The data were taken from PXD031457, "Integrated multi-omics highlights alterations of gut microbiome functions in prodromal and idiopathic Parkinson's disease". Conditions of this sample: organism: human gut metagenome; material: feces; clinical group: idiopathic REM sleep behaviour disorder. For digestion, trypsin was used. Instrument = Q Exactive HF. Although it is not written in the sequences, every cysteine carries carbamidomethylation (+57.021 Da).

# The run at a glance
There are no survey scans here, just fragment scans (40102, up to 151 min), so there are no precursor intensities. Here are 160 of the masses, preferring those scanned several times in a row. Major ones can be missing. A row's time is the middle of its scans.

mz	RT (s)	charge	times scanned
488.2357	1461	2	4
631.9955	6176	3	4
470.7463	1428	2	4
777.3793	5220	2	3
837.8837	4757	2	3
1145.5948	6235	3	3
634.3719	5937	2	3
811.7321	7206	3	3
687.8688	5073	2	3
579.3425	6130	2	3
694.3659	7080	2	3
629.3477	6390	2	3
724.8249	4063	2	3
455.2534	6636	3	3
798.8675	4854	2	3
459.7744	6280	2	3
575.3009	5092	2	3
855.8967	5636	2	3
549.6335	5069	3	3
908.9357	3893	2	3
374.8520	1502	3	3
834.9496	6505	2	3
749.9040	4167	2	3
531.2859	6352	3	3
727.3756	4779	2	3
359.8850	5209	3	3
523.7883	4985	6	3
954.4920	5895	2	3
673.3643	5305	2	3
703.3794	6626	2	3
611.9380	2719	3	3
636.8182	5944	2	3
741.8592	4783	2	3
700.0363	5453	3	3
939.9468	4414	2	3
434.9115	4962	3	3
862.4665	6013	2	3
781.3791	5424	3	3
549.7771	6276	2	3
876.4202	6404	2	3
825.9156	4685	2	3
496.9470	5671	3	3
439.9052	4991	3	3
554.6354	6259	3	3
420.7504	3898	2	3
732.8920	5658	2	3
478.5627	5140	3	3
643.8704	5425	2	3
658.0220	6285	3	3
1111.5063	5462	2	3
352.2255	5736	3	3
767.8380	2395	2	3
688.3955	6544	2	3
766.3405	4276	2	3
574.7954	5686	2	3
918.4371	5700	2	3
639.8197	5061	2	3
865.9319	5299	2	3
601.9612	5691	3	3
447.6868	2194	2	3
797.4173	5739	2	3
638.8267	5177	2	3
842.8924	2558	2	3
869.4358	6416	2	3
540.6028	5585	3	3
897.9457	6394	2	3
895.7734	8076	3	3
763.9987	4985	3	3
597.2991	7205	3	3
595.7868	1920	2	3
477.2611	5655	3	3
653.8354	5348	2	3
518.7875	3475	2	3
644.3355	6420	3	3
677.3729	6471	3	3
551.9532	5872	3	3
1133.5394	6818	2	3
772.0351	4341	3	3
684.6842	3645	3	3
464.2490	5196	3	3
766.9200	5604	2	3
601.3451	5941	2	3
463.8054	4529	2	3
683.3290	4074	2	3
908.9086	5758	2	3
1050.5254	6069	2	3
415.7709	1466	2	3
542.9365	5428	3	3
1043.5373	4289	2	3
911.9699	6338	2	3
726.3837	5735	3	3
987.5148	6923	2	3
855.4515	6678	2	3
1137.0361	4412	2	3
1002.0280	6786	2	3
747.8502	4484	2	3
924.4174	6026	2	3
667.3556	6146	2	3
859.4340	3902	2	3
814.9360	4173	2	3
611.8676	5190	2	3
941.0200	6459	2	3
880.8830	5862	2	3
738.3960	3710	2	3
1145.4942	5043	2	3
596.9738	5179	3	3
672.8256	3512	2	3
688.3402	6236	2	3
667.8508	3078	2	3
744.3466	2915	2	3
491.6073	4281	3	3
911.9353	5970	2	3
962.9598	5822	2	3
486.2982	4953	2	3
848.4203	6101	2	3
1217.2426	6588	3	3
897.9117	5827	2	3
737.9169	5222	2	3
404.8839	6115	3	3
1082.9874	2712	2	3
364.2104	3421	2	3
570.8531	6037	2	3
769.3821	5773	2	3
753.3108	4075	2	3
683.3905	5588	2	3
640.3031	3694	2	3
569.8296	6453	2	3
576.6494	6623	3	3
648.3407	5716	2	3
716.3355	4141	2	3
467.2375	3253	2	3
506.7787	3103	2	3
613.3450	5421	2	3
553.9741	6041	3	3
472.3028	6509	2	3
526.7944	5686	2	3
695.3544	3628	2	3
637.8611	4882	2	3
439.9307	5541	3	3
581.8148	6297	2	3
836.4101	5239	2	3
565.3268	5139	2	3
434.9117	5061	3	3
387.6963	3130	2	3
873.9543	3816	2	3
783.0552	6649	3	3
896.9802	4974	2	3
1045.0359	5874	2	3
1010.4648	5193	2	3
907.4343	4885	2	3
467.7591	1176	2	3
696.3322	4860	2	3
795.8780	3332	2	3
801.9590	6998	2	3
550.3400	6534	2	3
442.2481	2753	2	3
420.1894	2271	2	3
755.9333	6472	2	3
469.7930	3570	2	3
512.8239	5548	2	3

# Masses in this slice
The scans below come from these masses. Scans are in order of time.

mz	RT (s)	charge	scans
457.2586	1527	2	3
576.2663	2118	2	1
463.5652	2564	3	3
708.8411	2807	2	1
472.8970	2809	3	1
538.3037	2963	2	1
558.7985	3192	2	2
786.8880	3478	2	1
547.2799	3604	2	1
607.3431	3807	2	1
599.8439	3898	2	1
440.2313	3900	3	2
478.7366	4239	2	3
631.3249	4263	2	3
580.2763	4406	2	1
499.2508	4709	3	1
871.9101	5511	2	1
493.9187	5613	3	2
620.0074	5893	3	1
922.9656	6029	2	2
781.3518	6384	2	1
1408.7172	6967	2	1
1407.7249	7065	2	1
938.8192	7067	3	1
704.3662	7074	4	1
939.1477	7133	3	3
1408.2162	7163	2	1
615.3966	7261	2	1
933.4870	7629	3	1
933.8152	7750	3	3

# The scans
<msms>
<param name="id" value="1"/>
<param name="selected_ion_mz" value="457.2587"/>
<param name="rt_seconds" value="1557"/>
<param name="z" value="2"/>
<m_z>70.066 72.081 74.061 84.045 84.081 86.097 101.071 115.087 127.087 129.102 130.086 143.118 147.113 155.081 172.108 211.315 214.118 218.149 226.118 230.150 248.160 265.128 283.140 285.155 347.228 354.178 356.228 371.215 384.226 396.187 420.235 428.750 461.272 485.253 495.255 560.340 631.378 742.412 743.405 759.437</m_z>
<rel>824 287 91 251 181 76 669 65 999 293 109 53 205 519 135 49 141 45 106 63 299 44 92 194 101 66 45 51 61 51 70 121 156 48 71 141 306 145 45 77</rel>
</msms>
Peak identities: Imm-P 70.066, Imm-V 72.081, Imm-T 74.061, Imm-Q-NH3 84.045, Imm-K-NH3 84.081, Imm-Q 101.071, a2 127.087, y1-H2O 129.102, y1-NH3 130.086, y1 147.113, b2 155.081, int(VN) 214.118, int(PQ) 226.118, y2-H2O 230.150, y2 248.160, b3-H2O 265.128, b3 283.140, int(AVN) 285.155, y3 347.228, b4 354.178, y7-H2O^2 371.215, int(AVNV) 384.226, y8-NH3^2 420.235, y8^2 428.750, y4 461.272, y5 560.340, y6 631.378, y7-NH3 742.412, y7 759.437
First choice: GPQAVNVTK
ID confidence: 0.99
Competing matches: -

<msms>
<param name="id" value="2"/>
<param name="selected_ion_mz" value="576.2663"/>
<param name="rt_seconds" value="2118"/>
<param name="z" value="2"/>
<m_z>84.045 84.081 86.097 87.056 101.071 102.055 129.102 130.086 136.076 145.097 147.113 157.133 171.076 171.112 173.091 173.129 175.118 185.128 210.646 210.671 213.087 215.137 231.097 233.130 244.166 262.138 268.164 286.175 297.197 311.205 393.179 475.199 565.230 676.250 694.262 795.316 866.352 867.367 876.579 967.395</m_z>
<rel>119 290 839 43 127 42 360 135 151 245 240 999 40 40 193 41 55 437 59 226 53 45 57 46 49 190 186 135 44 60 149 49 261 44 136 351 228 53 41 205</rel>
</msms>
Peak identities: Imm-E-H2O 84.045, Imm-K-NH3 84.081, Imm-L/I 86.097, Imm-E 102.055, y1-H2O 129.102, y1-NH3 130.086, int(TA-CO) 145.097, y1 147.113, a2 157.133, int(TA) 173.091, b2 185.128, int(TE-H2O) 213.087, int(LT) 215.137, int(TE) 231.097, y2 262.138, b3-H2O 268.164, b3 286.175, y3 393.179, y9-H2O^2 475.199, y5 565.230, y6 694.262, y7 795.316, y8 866.352, y9 967.395
First choice: ALTATEGDMDK
ID confidence: 0.99
Competing matches: -

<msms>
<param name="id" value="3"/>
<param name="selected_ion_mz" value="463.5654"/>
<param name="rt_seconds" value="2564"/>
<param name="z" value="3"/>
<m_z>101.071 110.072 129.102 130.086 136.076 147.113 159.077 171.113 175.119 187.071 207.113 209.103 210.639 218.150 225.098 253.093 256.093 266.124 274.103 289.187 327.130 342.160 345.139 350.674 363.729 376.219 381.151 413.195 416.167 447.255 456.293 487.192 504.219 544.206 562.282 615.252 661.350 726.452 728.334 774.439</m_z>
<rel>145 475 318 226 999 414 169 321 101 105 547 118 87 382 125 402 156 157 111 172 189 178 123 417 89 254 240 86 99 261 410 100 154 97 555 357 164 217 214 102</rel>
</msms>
Peak identities: Imm-Q 101.071, Imm-H 110.072, y1-H2O 129.102, y1-NH3 130.086, Imm-Y 136.076, y1 147.113, int(AS) 159.077, int(DA) 187.071, a2 207.113, y2 218.150, int(DH-CO) 225.098, int(DH) 253.093, int(DAS-H2O) 256.093, int(HQ) 266.124, int(DAS) 274.103, y3 289.187, int(DASA) 345.139, y4 376.219, int(DHQ) 381.151, y5 447.255, b4 487.192, y6 562.282, b5 615.252, y7 661.350, b6 728.334, y8 774.439
First choice: AYDHQLVDASAAK
ID confidence: 0.99
Competing matches: -

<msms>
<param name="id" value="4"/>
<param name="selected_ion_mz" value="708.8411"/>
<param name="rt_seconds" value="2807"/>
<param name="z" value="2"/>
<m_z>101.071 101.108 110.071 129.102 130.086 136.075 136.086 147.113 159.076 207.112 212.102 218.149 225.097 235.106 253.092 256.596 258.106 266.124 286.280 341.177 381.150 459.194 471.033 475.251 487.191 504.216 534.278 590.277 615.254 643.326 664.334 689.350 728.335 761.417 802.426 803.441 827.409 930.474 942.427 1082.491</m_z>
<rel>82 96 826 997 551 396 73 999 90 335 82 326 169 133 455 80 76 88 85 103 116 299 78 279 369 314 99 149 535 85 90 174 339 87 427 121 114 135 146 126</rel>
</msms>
Relative to scan 3, this peptide measures about 27.99 Da heavier. Shared peaks include scan 3's b4, b5, b6, y1 and y2. Shifted by that mass: scan 3's y5 to 475.251, y6 to 590.277, y7 to 689.350, y8 to 802.426.
Peak identities: Imm-Q 101.071, Imm-K 101.108, Imm-H 110.071, y1-H2O 129.102, y1-NH3 130.086, Imm-Y 136.075, y1 147.113, a2 207.112, y2 218.149, int(DH-CO) 225.097, b2 235.106, int(DH) 253.092, int(AS[Formyl]A) 258.106, int(HQ) 266.124, int(DHQ) 381.150, y5 475.251, b4 487.191, y10^2 534.278, y6 590.277, b5 615.254, y7 689.350, b6 728.335, y8 802.426, b7 827.409, y9 930.474, b8 942.427
First choice: AYDHQLVDAS[Formyl]AAK
ID confidence: 0.80
Competing matches: -

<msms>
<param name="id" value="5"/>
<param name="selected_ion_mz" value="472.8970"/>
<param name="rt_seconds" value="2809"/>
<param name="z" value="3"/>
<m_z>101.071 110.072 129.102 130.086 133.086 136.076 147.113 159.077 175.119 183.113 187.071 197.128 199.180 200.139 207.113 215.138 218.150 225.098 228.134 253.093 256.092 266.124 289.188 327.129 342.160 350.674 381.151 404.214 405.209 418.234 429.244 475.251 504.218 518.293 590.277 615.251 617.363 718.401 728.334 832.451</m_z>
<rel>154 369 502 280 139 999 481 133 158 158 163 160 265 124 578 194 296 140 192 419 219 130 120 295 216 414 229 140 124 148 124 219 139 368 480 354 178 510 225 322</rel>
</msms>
Compared with scan 3, the neutral mass is about 27.99 Da heavier. Shared peaks include scan 3's b5, b6, y1, y2 and y3. Moved by the same mass: scan 3's y4 to 404.214, y5 to 475.251, y6 to 590.277.
Peak identities: Imm-Q 101.071, Imm-H 110.072, y1-H2O 129.102, y1-NH3 130.086, Imm-Y 136.076, y1 147.113, int(DA-CO) 159.077, int(DA) 187.071, y2-H2O 200.139, a2 207.113, y2 218.150, int(DH-CO) 225.098, int(DH) 253.093, int(HQ) 266.124, y3 289.188, int(DHQ) 381.151, y4 404.214, y5 475.251, y6 590.277, b5 615.251, b6 728.334
First choice: AYDHQLVDAS[Formyl]AAK
ID confidence: 0.90
Competing matches: -

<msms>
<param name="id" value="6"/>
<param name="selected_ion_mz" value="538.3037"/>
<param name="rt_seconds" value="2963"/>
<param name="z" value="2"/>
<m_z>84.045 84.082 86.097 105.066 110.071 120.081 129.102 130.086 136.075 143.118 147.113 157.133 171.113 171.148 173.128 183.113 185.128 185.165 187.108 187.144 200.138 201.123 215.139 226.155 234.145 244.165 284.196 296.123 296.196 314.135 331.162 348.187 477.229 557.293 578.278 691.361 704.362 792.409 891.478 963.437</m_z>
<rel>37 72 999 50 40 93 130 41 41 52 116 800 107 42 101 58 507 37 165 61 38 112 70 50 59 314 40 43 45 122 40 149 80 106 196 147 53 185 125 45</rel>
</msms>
Peak identities: Imm-E-H2O 84.045, Imm-K-NH3 84.082, Imm-L/I 86.097, y1-H2O 129.102, y1-NH3 130.086, y1 147.113, a2 157.133, int(VT-CO) 173.128, int(VT-H2O) 183.113, b2 185.128, int(TL-CO) 187.144, int(VT) 201.123, int(TL) 215.139, y2 234.145, b3 284.196, y3-NH3 331.162, y3 348.187, y4 477.229, y5 578.278, y6 691.361, y7 792.409, y8 891.478
First choice: AIVTLTENSK
ID confidence: 0.99
Competing matches: -

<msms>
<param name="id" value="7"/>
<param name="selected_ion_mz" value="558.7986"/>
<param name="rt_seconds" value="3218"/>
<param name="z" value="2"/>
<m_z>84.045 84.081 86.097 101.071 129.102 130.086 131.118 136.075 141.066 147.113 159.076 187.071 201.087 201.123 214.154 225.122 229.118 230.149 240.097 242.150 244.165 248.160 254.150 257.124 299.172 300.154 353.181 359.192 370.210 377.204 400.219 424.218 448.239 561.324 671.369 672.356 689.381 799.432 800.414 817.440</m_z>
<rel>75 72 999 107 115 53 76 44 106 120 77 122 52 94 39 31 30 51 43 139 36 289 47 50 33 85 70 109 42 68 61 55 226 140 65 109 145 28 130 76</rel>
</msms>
Peak identities: Imm-E-H2O 84.045, Imm-K-NH3 84.081, Imm-L/I 86.097, Imm-Q 101.071, y1-H2O 129.102, y1-NH3 130.086, y1 147.113, int(AE) 201.087, int(LQ-CO) 214.154, y2-H2O 230.149, int(LQ) 242.150, y2 248.160, b3 299.172, y3-H2O 359.192, y3 377.204, y4 448.239, y5 561.324, y6-H2O 671.369, y6-NH3 672.356, y6 689.381, y7-H2O 800.414
First choice: GLQEQIAETK
ID confidence: 0.90
Competing matches: AQVQEIAETK, 0.10
Different peptides fit this precursor.

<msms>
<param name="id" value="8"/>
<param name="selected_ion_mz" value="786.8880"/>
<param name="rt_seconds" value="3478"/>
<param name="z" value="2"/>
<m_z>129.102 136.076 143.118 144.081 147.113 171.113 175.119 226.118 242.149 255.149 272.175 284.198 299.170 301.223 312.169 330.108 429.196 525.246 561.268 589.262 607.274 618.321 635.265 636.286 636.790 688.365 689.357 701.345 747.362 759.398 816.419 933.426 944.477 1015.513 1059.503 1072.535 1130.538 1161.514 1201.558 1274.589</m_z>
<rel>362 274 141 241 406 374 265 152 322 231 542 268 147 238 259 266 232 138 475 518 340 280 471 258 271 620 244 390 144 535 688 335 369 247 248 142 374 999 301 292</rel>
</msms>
Peak identities: y1-H2O 129.102, a2 143.118, y1 147.113, b2 171.113, b3 284.198, int(GIQ) 299.170, y6 618.321, y12-H2O^2 636.286, y12-H2O^2 iso1 636.790, y7 747.362, y9 933.426, y11 1161.514
First choice: LGIQPMGEEASNQAK
ID confidence: 0.99
Competing matches: -

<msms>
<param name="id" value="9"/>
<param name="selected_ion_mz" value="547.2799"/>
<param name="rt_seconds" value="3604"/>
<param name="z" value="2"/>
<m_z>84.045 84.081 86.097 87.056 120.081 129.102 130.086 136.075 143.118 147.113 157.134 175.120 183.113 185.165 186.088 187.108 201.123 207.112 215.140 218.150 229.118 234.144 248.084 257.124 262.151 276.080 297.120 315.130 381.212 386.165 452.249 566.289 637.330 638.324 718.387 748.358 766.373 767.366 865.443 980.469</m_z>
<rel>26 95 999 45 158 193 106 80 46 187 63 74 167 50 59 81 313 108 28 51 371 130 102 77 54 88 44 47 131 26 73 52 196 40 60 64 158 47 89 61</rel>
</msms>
Peak identities: Imm-E-H2O 84.045, Imm-K-NH3 84.081, Imm-L/I 86.097, Imm-N 87.056, Imm-F 120.081, y1-H2O 129.102, y1-NH3 130.086, y1 147.113, int(AN) 186.088, a2 201.123, b2 229.118, y2 234.144, int(ANA) 257.124, int(EAN-H2O) 297.120, int(EAN) 315.130, y3 381.212, int(EANA) 386.165, y4 452.249, y5 566.289, y6 637.330, y7-H2O 748.358, y7 766.373, y8 865.443, y9 980.469
First choice: LDVEANAFSK
ID confidence: 0.99
Competing matches: -

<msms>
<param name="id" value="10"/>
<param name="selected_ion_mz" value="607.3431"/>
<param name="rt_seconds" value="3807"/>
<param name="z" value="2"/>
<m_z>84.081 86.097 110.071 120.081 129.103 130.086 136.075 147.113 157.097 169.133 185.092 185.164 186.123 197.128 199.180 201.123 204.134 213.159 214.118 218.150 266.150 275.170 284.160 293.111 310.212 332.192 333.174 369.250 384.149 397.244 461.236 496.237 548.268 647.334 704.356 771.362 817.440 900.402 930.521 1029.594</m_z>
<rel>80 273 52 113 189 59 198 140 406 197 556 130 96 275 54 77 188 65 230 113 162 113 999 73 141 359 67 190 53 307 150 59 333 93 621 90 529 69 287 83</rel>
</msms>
Peak identities: Imm-K-NH3 84.081, Imm-L/I 86.097, y1-H2O 129.103, y1-NH3 130.086, y1 147.113, a2 157.097, int(PV-CO) 169.133, b2 185.092, int(VI-CO) 185.164, y2-H2O 186.123, int(PV) 197.128, y2 204.134, int(VI) 213.159, b3-H2O 266.150, y3 275.170, b3 284.160, int(PVI) 310.212, y4 332.192, a4 369.250, b4 397.244, y5 461.236, y6 548.268, y7 647.334, y8 704.356, y9 817.440, y10 930.521, y11 1029.594
First choice: SPVILGVSEGAGK
ID confidence: 0.99
Competing matches: -
Looks chimeric with: GGVVEGAFYDAK, 2+, precursor 606.80. Ions: b3 214.118, y2 218.150, y3 333.174, y4 496.237, y7 771.362, y8 900.402

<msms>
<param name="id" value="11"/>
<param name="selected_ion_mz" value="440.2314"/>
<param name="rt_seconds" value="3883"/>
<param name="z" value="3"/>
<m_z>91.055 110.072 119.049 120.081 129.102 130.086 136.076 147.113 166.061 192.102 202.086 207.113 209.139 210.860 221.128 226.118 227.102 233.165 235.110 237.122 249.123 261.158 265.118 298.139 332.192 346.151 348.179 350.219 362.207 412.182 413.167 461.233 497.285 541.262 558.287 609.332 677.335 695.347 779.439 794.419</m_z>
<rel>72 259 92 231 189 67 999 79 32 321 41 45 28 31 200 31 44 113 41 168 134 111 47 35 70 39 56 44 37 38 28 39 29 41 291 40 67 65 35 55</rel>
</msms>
Peak identities: Imm-H 110.072, Imm-F 120.081, y1-H2O 129.102, y1-NH3 130.086, Imm-Y 136.076, y1 147.113, int(TF-CO) 221.128, int(PE) 227.102, a2 237.122, int(TF) 249.123, y2 261.158, b2 265.118, int(PEA) 298.139, y3 332.192, y6^2 348.179, int(LVH) 350.219, int(TFL) 362.207, b3 412.182, y4 461.233, int(FLVH) 497.285, y5-NH3 541.262, y5 558.287, y6-H2O 677.335, y6 695.347, y7 794.419
First choice: YTFLVHPEANK
ID confidence: 0.99
Competing matches: -

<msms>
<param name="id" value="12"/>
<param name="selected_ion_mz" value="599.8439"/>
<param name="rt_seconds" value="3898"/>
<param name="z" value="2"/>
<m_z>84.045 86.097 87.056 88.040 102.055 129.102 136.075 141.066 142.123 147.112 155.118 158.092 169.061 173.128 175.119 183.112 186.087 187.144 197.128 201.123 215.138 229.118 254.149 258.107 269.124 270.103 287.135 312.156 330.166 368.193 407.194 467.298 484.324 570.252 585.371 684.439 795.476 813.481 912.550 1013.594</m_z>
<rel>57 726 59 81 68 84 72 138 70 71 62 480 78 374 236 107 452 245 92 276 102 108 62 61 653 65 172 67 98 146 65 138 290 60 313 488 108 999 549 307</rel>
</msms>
Peak identities: Imm-E-H2O 84.045, Imm-L/I 86.097, a1 87.056, Imm-E 102.055, a2 158.092, b2-NH3 169.061, int(TV-CO) 173.128, y1 175.119, int(TV-H2O) 183.112, b2 186.087, int(PV) 197.128, int(TV) 201.123, int(VE) 229.118, b3-H2O 269.124, b3 287.135, int(TVE-H2O) 312.156, int(TVE) 330.166, b4-H2O 368.193, y4-NH3 467.298, y4 484.324, y5 585.371, y6 684.439, y7-H2O 795.476, y7 813.481, y8 912.550, y9 1013.594
First choice: NATVEVTPVLR
ID confidence: 0.99
Competing matches: -

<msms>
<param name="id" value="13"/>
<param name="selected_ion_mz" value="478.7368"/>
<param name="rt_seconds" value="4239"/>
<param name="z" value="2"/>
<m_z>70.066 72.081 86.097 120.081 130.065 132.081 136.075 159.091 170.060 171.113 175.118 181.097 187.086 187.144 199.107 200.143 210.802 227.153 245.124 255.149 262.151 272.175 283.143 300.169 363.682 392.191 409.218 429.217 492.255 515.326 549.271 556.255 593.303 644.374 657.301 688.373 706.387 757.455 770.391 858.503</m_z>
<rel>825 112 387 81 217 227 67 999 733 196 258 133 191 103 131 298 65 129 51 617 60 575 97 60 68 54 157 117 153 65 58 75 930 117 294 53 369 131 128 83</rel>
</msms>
Peak identities: Imm-L/I 86.097, Imm-F 120.081, Imm-W 159.091, y1 175.118, y2-NH3 245.124, y2 262.151, a2 272.175, b2 300.169, y3-NH3 392.191, y3 409.218, y4-CH4SO 492.255, y4 556.255, y5-CH4SO 593.303, y5 657.301, y6-CH4SO 706.387, y6 770.391
First choice: WLTM[Oxidation]FSR
ID confidence: 0.99
Competing matches: -

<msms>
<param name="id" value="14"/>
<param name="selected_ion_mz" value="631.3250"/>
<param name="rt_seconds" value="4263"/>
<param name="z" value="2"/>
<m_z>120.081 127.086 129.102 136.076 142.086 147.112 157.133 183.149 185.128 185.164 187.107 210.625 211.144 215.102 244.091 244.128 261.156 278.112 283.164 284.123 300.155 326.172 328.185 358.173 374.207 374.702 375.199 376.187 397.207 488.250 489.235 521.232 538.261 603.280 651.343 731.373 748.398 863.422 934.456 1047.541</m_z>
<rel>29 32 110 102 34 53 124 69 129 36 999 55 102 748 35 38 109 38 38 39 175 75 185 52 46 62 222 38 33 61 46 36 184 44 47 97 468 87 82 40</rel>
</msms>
Peak identities: y1-H2O 129.102, Imm-Y 136.076, y1 147.112, int(LA-CO) 157.133, int(PL-CO) 183.149, int(LA) 185.128, a2 187.107, int(PL) 211.144, b2 215.102, y2-NH3 244.128, y2 261.156, int(YN) 278.112, int(ADP) 284.123, int(LAD) 300.155, y5^2 326.172, b3 328.185, y3-NH3 358.173, int(PLY) 374.207, y6^2 374.702, y3 375.199, int(LADP) 397.207, int(PLYN) 488.250, int(DPLY) 489.235, y4-NH3 521.232, y4 538.261, y5 651.343, y6-NH3 731.373, y6 748.398, y7 863.422, y8 934.456, y9 1047.541
First choice: DVLADPLYNNK
ID confidence: 0.99
Competing matches: -

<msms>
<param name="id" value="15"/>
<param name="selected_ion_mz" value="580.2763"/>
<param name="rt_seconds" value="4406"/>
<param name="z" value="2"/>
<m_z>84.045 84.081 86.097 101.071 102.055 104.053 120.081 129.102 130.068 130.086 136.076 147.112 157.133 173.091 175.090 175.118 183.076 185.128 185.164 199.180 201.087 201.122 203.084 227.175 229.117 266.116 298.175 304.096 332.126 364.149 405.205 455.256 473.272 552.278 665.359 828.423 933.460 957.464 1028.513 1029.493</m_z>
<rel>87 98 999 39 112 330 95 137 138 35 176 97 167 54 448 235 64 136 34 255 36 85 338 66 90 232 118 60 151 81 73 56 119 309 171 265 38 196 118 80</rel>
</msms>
Peak identities: Imm-E-H2O 84.045, Imm-L/I 86.097, Imm-E 102.055, Imm-M 104.053, Imm-F 120.081, Imm-Y 136.076, int(AE-CO) 173.091, a2 175.090, y1 175.118, int(AE-H2O) 183.076, int(AE) 201.087, b2 203.084, b3 332.126, int(AEY) 364.149, y3 405.205, y4 552.278, y5 665.359, y6 828.423, y7 957.464
First choice: MAEYIFTER
ID confidence: 0.99
Competing matches: -

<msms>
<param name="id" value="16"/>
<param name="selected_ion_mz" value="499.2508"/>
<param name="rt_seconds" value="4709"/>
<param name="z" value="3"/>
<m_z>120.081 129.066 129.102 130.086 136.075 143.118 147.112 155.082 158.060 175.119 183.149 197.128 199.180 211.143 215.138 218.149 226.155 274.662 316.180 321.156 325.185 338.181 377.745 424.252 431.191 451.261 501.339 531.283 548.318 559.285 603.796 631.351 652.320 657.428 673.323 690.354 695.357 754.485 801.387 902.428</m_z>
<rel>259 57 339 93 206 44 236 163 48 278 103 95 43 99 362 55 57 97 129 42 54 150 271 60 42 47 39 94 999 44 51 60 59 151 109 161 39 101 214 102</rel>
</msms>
Peak identities: Imm-F 120.081, Imm-Y 136.075, int(PG) 155.082, y1 175.119, int(PL-CO) 183.149, int(PL) 211.143, b2 226.155, y4^2 274.662, y2-NH3 321.156, y2 338.181, int(PGFE) 431.191, y3 451.261, y4 548.318, b5 559.285, y5-CH4SO 631.351, b7 673.323, y5 695.357, b8 801.387
First choice: KPGFEGGQM[Oxidation]PLYR
ID confidence: 0.99
Competing matches: -

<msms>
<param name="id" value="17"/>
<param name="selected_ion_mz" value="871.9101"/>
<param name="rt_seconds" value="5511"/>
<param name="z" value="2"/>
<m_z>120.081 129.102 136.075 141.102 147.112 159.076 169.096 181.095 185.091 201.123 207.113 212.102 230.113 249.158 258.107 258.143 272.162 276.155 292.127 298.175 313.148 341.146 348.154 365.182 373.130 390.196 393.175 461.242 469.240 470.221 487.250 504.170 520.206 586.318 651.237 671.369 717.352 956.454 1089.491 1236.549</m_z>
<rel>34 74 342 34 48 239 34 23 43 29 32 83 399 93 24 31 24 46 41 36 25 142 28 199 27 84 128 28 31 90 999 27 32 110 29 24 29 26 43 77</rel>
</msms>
Peak identities: nothing assigned
First choice: no reliable match
Seems to contain ions of: TGAYIFDEQMVPNEK, 2+, precursor 871.41. Ions: y1 147.112, b2 159.076, b3 230.113, y2 276.155, y3 390.196, b4 393.175, y4 487.250, y5 586.318, y9 1089.491, y10 1236.549

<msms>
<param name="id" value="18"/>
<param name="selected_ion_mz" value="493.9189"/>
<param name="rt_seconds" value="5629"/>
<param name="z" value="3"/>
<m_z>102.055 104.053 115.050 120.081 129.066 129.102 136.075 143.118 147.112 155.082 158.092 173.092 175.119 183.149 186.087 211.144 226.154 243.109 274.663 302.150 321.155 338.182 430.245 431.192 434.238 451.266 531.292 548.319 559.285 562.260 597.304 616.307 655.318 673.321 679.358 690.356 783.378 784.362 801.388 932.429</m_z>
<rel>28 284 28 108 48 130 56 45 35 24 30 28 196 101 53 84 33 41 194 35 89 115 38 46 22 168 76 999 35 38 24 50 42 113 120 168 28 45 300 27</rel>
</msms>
Against scan 16, the neutral mass is about 16.00 Da lighter. Recurring here: that scan's b2, b5, b8, y1, y2, y3, y4 and y4^2. Moved by the same mass: scan 16's y5 to 679.358.
Peak identities: Imm-E 102.055, Imm-M 104.053, int(GG) 115.050, Imm-F 120.081, Imm-Y 136.075, int(PG) 155.082, y1-NH3 158.092, y1 175.119, int(PL-CO) 183.149, int(GQ) 186.087, int(PL) 211.144, b2 226.154, int(GGQ) 243.109, y4^2 274.663, int(PGF) 302.150, y2-NH3 321.155, y2 338.182, b4 430.245, int(PGFE) 431.192, y3-NH3 434.238, y3 451.266, y4-NH3 531.292, y4 548.319, b5 559.285, b6 616.307, b7-H2O 655.318, y5 679.358, b8-H2O 783.378, b8-NH3 784.362, b8 801.388, b9 932.429
First choice: KPGFEGGQMPLYR
ID confidence: 0.99
Competing matches: -

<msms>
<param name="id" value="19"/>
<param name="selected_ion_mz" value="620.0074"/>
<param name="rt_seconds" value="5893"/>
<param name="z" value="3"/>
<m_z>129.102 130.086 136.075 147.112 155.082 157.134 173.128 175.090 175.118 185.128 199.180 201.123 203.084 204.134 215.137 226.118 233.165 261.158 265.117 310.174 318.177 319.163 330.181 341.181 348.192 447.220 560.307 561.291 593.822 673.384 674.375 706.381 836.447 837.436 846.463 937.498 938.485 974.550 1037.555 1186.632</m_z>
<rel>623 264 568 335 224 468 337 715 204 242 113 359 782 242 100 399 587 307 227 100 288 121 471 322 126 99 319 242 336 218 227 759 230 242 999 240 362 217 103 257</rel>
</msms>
Peak identities: y1 175.118, int(PGA) 226.118, a2 233.165, b2 261.158, b3-H2O 330.181, int(PDK) 341.181, b3 348.192, y11^2 593.822, y14^2 706.381, y8 846.463, y9 974.550, y11 1186.632
First choice: LFSVPGAPDKPTVSSVTR
ID confidence: 0.90
Competing matches: -

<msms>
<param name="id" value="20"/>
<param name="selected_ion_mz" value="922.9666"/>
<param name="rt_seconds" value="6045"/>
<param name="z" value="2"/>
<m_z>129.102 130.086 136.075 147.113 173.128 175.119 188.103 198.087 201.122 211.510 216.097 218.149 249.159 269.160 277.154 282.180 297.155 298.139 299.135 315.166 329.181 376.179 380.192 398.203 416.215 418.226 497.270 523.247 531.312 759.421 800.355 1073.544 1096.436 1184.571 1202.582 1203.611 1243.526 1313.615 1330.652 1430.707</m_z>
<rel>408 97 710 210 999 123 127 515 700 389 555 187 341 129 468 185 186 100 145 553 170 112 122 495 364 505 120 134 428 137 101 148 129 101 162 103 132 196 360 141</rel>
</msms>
Peak identities: y1-H2O 129.102, y1-NH3 130.086, y1 147.113, a2 173.128, int(NT-CO) 188.103, int(NT-H2O) 198.087, b2 201.122, int(NT) 216.097, y2 218.149, b3-H2O 297.155, b3-NH3 298.139, b3 315.166, y3-H2O 329.181, b4-H2O 398.203, b4 416.215, y4 418.226, b5-H2O 497.270, y5 531.312, y7 759.421, y10 1073.544, y11-H2O 1184.571, y11 1202.582, y12-NH3 1313.615, y12 1330.652
First choice: TVNTVQENAEDILAEAK
ID confidence: 0.99
Competing matches: -

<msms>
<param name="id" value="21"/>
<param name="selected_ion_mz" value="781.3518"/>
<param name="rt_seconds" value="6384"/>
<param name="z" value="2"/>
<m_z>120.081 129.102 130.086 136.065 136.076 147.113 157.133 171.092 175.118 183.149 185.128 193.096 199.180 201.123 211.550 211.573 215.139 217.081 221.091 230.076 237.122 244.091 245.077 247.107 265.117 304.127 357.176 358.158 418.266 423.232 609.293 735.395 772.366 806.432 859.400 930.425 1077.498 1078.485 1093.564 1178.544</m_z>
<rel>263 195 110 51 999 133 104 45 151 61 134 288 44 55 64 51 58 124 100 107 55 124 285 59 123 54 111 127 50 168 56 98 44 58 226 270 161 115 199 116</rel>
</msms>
Peak identities: Imm-F 120.081, Imm-Y 136.076, y1 175.118, a2 193.096, int(DT) 217.081, b2 221.091, int(YT-CO) 237.122, int(YT-H2O) 247.107, int(YT) 265.117, y3 423.232, y5 609.293, y6 772.366, y7 859.400, y8 930.425, y9 1077.498, y10 1178.544
First choice: GYYTFASYADTFR
ID confidence: 0.99
Competing matches: -

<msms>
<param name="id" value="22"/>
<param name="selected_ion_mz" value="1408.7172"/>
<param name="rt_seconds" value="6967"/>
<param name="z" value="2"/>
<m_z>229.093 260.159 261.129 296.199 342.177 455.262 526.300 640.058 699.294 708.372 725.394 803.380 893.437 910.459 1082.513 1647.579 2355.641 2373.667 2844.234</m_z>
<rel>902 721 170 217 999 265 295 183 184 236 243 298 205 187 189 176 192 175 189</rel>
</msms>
Peak identities: b2 229.093, y2 260.159, int(M[Oxidation]L) 261.129, b3 342.177, b4 455.262, b5 526.300, b7-NH3 708.372, b7 725.394, b9-NH3 893.437
First choice: NNILAQAGQSM[Oxidation]LAQAN[Deamidated]QSTQGVLSLLQ selected as M+1
ID confidence: 0.50
Competing matches: NNILAQAGQSM[Oxidation]LAQ[Deamidated]ANQSTQGVLSLLQ selected as M+1, 0.15; NNILAQAGQSM[Oxidation]LAQANQSTQ[Deamidated]GVLSLLQ selected as M+1, 0.10; NNILAQAGQSM[Oxidation]LAQANQ[Deamidated]STQGVLSLLQ selected as M+1, 0.10

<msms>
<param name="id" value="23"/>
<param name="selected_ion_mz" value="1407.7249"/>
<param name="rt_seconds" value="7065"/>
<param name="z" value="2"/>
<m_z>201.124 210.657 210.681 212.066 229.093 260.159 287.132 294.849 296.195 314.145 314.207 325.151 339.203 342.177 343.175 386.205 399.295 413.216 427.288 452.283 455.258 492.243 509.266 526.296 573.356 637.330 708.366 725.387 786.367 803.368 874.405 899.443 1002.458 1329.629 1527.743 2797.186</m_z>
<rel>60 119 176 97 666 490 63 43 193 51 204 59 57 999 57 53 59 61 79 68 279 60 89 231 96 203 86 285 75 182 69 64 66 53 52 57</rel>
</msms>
Peak identities: int(LS) 201.124, b2-NH3 212.066, b2 229.093, y2 260.159, int(TQG) 287.132, int(LSL-H2O) 296.195, int(QAN) 314.145, int(LSL) 314.207, b3-NH3 325.151, b3 342.177, int(LSLL) 427.288, b4 455.258, b5-NH3 509.266, b5 526.296, y5 573.356, b6-NH3 637.330, b7-NH3 708.366, b7 725.387, b15 1527.743
First choice: NNILAQAGQSM[Oxidation]LAQANQSTQGVLSLLQ
ID confidence: 0.90
Competing matches: -

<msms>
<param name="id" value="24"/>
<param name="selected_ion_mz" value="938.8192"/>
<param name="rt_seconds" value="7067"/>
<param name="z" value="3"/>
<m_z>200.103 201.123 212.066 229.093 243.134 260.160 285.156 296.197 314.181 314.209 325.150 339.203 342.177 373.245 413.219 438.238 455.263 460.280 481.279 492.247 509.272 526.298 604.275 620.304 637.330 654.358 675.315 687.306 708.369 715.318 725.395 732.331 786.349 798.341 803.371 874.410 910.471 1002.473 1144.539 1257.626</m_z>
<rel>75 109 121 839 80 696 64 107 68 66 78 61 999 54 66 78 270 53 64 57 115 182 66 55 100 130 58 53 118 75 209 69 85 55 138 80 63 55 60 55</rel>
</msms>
The same neutral mass as scan 23, at another charge and at about the same time. Shared peaks include scan 23's b2, b3, b4, b5, b7 and y2.
Peak identities: int(AQ) 200.103, int(LS) 201.123, b2-NH3 212.066, b2 229.093, y2-NH3 243.134, y2 260.160, int(QGV) 285.156, int(LSL-H2O) 296.197, a3 314.181, int(LSL) 314.209, b3-NH3 325.150, b3 342.177, y3 373.245, b4-NH3 438.238, b4 455.263, y4 460.280, b5-NH3 509.272, b5 526.298, b6-NH3 637.330, b6 654.358, b7-NH3 708.369, b7 725.395, b9 910.471, b11 1144.539, b12 1257.626
First choice: NNILAQAGQSM[Oxidation]LAQANQSTQGVLSLLQ
ID confidence: 0.90
Competing matches: -

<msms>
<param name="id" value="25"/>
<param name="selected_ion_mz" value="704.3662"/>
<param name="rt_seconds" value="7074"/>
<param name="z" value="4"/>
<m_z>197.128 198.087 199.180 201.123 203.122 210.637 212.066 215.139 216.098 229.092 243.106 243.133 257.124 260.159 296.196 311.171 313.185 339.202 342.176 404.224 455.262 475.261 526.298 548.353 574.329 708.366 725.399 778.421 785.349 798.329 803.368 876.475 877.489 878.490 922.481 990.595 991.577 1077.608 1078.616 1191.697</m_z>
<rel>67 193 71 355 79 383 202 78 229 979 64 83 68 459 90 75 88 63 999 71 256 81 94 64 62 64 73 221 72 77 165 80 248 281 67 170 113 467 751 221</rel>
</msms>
Same neutral mass as scan 24, in a different charge state and at about the same time. Shared peaks include scan 24's b2, b3, b4, b5, b7 and y2.
Peak identities: b2-NH3 212.066, b2 229.092, y2-NH3 243.133, int(QAG) 257.124, y2 260.159, int(LAQ) 313.185, b3 342.176, b4 455.262, b5 526.298, b7-NH3 708.366, b7 725.399
First choice: NNILAQAGQSM[Oxidation]LAQANQSTQGVLSLLQ
ID confidence: 0.60
Competing matches: -

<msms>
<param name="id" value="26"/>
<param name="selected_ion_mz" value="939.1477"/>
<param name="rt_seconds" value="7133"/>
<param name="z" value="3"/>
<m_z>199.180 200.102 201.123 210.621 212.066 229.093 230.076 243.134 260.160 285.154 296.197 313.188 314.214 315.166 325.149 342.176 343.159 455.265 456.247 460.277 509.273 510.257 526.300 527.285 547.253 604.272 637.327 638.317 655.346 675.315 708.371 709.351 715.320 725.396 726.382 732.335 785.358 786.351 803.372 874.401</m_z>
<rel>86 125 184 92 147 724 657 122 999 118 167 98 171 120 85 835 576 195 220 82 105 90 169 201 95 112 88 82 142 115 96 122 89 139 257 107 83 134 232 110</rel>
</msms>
Peak identities: int(AQ) 200.102, int(LS) 201.123, b2-H2O 212.066, b2 230.076, y2-NH3 243.134, y2 260.160, int(QGV) 285.154, int(LAQ) 313.188, a3 315.166, b3-H2O 325.149, b3 343.159, b4 456.247, y4 460.277, b5-H2O 509.273, b5-NH3 510.257, b5 527.285, b6-H2O 637.327, b6-NH3 638.317, b6 655.346, b7-H2O 708.371, b7-NH3 709.351, b7 726.382
First choice: NN[Deamidated]ILAQAGQSM[Oxidation]LAQANQSTQGVLSLLQ
ID confidence: 0.45
Competing matches: NNILAQ[Deamidated]AGQSM[Oxidation]LAQANQSTQGVLSLLQ, 0.20; N[Deamidated]NILAQAGQSM[Oxidation]LAQANQSTQGVLSLLQ, 0.15
The site of the modification is ambiguous.

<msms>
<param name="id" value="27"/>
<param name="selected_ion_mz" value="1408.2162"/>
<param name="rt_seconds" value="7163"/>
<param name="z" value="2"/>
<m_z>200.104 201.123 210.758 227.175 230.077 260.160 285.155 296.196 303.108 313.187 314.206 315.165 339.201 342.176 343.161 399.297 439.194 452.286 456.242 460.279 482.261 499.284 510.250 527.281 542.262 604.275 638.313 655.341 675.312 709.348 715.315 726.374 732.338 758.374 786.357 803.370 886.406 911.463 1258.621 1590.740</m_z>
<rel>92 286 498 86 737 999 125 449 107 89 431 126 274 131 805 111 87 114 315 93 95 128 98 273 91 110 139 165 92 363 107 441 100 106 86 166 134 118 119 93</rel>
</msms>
Compared with scan 24, the neutral mass is about 0.98 Da heavier. Recurring here: scan 24's y2 and y4. Moved by the same mass: that scan's b2 to 230.077, b3 to 343.161, b4 to 456.242, b5 to 527.281, b6 to 655.341.
Peak identities: int(AQ) 200.104, int(LS) 201.123, int(IL) 227.175, b2 230.077, y2 260.160, int(QGV) 285.155, int(LSL-H2O) 296.196, int(LAQ) 313.187, int(LSL) 314.206, a3 315.165, b3 343.161, b4 456.242, y4 460.279, a5 499.284, b5-NH3 510.250, b5 527.281, b6-NH3 638.313, b6 655.341, b7-NH3 709.348, b7 726.374, b9 911.463, b12 1258.621
First choice: NN[Deamidated]ILAQAGQSM[Oxidation]LAQANQSTQGVLSLLQ
ID confidence: 0.75
Competing matches: N[Deamidated]NILAQAGQSM[Oxidation]LAQANQSTQGVLSLLQ, 0.10
The site of the modification is ambiguous.

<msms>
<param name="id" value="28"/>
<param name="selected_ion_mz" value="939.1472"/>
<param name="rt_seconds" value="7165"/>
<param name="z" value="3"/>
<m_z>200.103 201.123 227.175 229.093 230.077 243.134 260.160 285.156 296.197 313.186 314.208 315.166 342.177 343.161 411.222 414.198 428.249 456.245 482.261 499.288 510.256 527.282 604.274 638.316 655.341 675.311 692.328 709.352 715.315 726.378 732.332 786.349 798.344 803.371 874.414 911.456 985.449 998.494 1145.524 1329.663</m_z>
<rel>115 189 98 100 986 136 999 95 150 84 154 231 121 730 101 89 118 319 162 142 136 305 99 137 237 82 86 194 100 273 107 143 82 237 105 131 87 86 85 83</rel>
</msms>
Compared with scan 24, this peptide measures about 0.98 Da heavier. Shared peaks include that scan's y2. Moved by the same mass: that scan's b2 to 230.077, b3 to 343.161, b4 to 456.245, b5 to 527.282, b6 to 655.341.
Peak identities: int(AQ) 200.103, int(LS) 201.123, int(IL) 227.175, b2 230.077, y2-NH3 243.134, y2 260.160, int(QGV) 285.156, int(LSL-H2O) 296.197, int(LAQ) 313.186, int(LSL) 314.208, a3 315.166, b3 343.161, a4 428.249, b4 456.245, a5 499.288, b5-NH3 510.256, b5 527.282, b6-NH3 638.316, b6 655.341, b7-NH3 709.352, b7 726.378, b9 911.456, b10 998.494, b11 1145.524
First choice: NN[Deamidated]ILAQAGQSM[Oxidation]LAQANQSTQGVLSLLQ
ID confidence: 0.80
Competing matches: N[Deamidated]NILAQAGQSM[Oxidation]LAQANQSTQGVLSLLQ, 0.05
The site of the modification is ambiguous.

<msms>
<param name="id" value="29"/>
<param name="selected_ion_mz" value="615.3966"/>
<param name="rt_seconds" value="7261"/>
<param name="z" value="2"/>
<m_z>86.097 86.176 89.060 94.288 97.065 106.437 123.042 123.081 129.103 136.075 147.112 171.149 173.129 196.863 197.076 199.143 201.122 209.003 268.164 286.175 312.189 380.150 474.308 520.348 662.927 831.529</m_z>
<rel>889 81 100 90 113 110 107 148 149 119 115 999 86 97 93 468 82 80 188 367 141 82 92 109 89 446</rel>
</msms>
Peak identities: Imm-L/I 86.097, y1-H2O 129.103, y1 147.112, a2 171.149, int(SI-CO) 173.129, b2 199.143, int(SI) 201.122, b3-H2O 268.164, b3 286.175, int(IPT) 312.189, y4 520.348, y7 831.529
First choice: VVSIPTLILFK
ID confidence: 0.85
Competing matches: -

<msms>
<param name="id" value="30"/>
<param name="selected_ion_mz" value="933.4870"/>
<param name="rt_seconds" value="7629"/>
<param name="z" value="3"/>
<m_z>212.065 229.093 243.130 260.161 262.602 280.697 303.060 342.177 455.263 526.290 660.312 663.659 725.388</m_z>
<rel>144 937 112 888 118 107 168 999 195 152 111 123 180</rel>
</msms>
Against scan 23, the neutral mass is about 16.00 Da lighter. Shared peaks include that scan's b2, b3, b4, b7 and y2.
Peak identities: b2-NH3 212.065, b2 229.093, y2-NH3 243.130, y2 260.161, b3 342.177, b4 455.263, b7 725.388
First choice: NNILAQAGQSMLAQANQSTQGVLSLLQ
ID confidence: 0.60
Competing matches: -

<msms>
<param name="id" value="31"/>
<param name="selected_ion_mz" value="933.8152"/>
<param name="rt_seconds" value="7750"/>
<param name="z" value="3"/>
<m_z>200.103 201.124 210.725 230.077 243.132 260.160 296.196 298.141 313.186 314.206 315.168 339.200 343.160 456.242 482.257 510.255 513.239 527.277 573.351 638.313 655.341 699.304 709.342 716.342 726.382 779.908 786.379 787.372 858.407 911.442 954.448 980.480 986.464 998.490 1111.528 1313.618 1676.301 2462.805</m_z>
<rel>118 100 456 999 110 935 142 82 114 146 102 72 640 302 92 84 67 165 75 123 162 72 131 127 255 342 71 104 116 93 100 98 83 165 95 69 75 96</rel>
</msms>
Peak identities: int(AQ) 200.103, int(LS) 201.124, b2 230.077, y2-NH3 243.132, y2 260.160, int(LSL-H2O) 296.196, int(LAQ) 313.186, int(LSL) 314.206, a3 315.168, b3 343.160, b4 456.242, b5-NH3 510.255, b5 527.277, y5 573.351, b6-NH3 638.313, b6 655.341, b7-NH3 709.342, b7 726.382, b9 911.442, b10-H2O 980.480, b10 998.490, b11-H2O 1111.528
First choice: NN[Deamidated]ILAQAGQSMLAQANQSTQGVLSLLQ
ID confidence: 0.70
Competing matches: N[Deamidated]NILAQAGQSMLAQANQSTQGVLSLLQ, 0.20
The site of the modification is ambiguous.

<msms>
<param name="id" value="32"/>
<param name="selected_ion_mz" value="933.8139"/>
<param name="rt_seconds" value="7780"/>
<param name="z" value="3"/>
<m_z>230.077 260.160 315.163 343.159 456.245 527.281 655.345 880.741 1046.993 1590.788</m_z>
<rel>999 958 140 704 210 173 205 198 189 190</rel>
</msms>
Peak identities: b2 230.077, y2 260.160, a3 315.163, b3 343.159, b4 456.245, b5 527.281, b6 655.345
First choice: N[Deamidated]NILAQAGQSMLAQANQSTQGVLSLLQ
ID confidence: 0.30
Competing matches: NN[Deamidated]ILAQAGQSMLAQANQSTQGVLSLLQ, 0.30
The site of the modification is ambiguous.

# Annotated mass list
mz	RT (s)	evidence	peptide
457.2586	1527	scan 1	GPQAVNVTK
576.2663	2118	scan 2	ALTATEGDMDK
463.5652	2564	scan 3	AYDHQLVDASAAK
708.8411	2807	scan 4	AYDHQLVDAS[Formyl]AAK (uncertain)
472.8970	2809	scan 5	AYDHQLVDAS[Formyl]AAK
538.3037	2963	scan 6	AIVTLTENSK
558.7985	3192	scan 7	GLQEQIAETK
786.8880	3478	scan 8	LGIQPMGEEASNQAK
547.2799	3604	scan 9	LDVEANAFSK
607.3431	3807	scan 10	SPVILGVSEGAGK
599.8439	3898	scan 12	NATVEVTPVLR
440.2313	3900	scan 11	YTFLVHPEANK
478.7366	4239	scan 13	WLTM[Oxidation]FSR
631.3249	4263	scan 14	DVLADPLYNNK
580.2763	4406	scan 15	MAEYIFTER
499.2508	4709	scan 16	KPGFEGGQM[Oxidation]PLYR
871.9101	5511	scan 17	unknown
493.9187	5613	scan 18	KPGFEGGQMPLYR
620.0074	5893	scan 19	LFSVPGAPDKPTVSSVTR
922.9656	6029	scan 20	TVNTVQENAEDILAEAK
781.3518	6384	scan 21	GYYTFASYADTFR
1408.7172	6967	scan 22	NNILAQAGQSM[Oxidation]LAQAN[Deamidated]QSTQGVLSLLQ selected as M+1 (uncertain)
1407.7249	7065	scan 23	NNILAQAGQSM[Oxidation]LAQANQSTQGVLSLLQ
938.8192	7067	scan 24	NNILAQAGQSM[Oxidation]LAQANQSTQGVLSLLQ
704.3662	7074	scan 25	NNILAQAGQSM[Oxidation]LAQANQSTQGVLSLLQ (uncertain)
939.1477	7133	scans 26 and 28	NN[Deamidated]ILAQAGQSM[Oxidation]LAQANQSTQGVLSLLQ (site uncertain)
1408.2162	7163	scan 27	NN[Deamidated]ILAQAGQSM[Oxidation]LAQANQSTQGVLSLLQ (site uncertain)
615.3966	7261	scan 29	VVSIPTLILFK
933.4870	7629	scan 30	NNILAQAGQSMLAQANQSTQGVLSLLQ (uncertain)
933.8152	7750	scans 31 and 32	NN[Deamidated]ILAQAGQSMLAQANQSTQGVLSLLQ (site uncertain)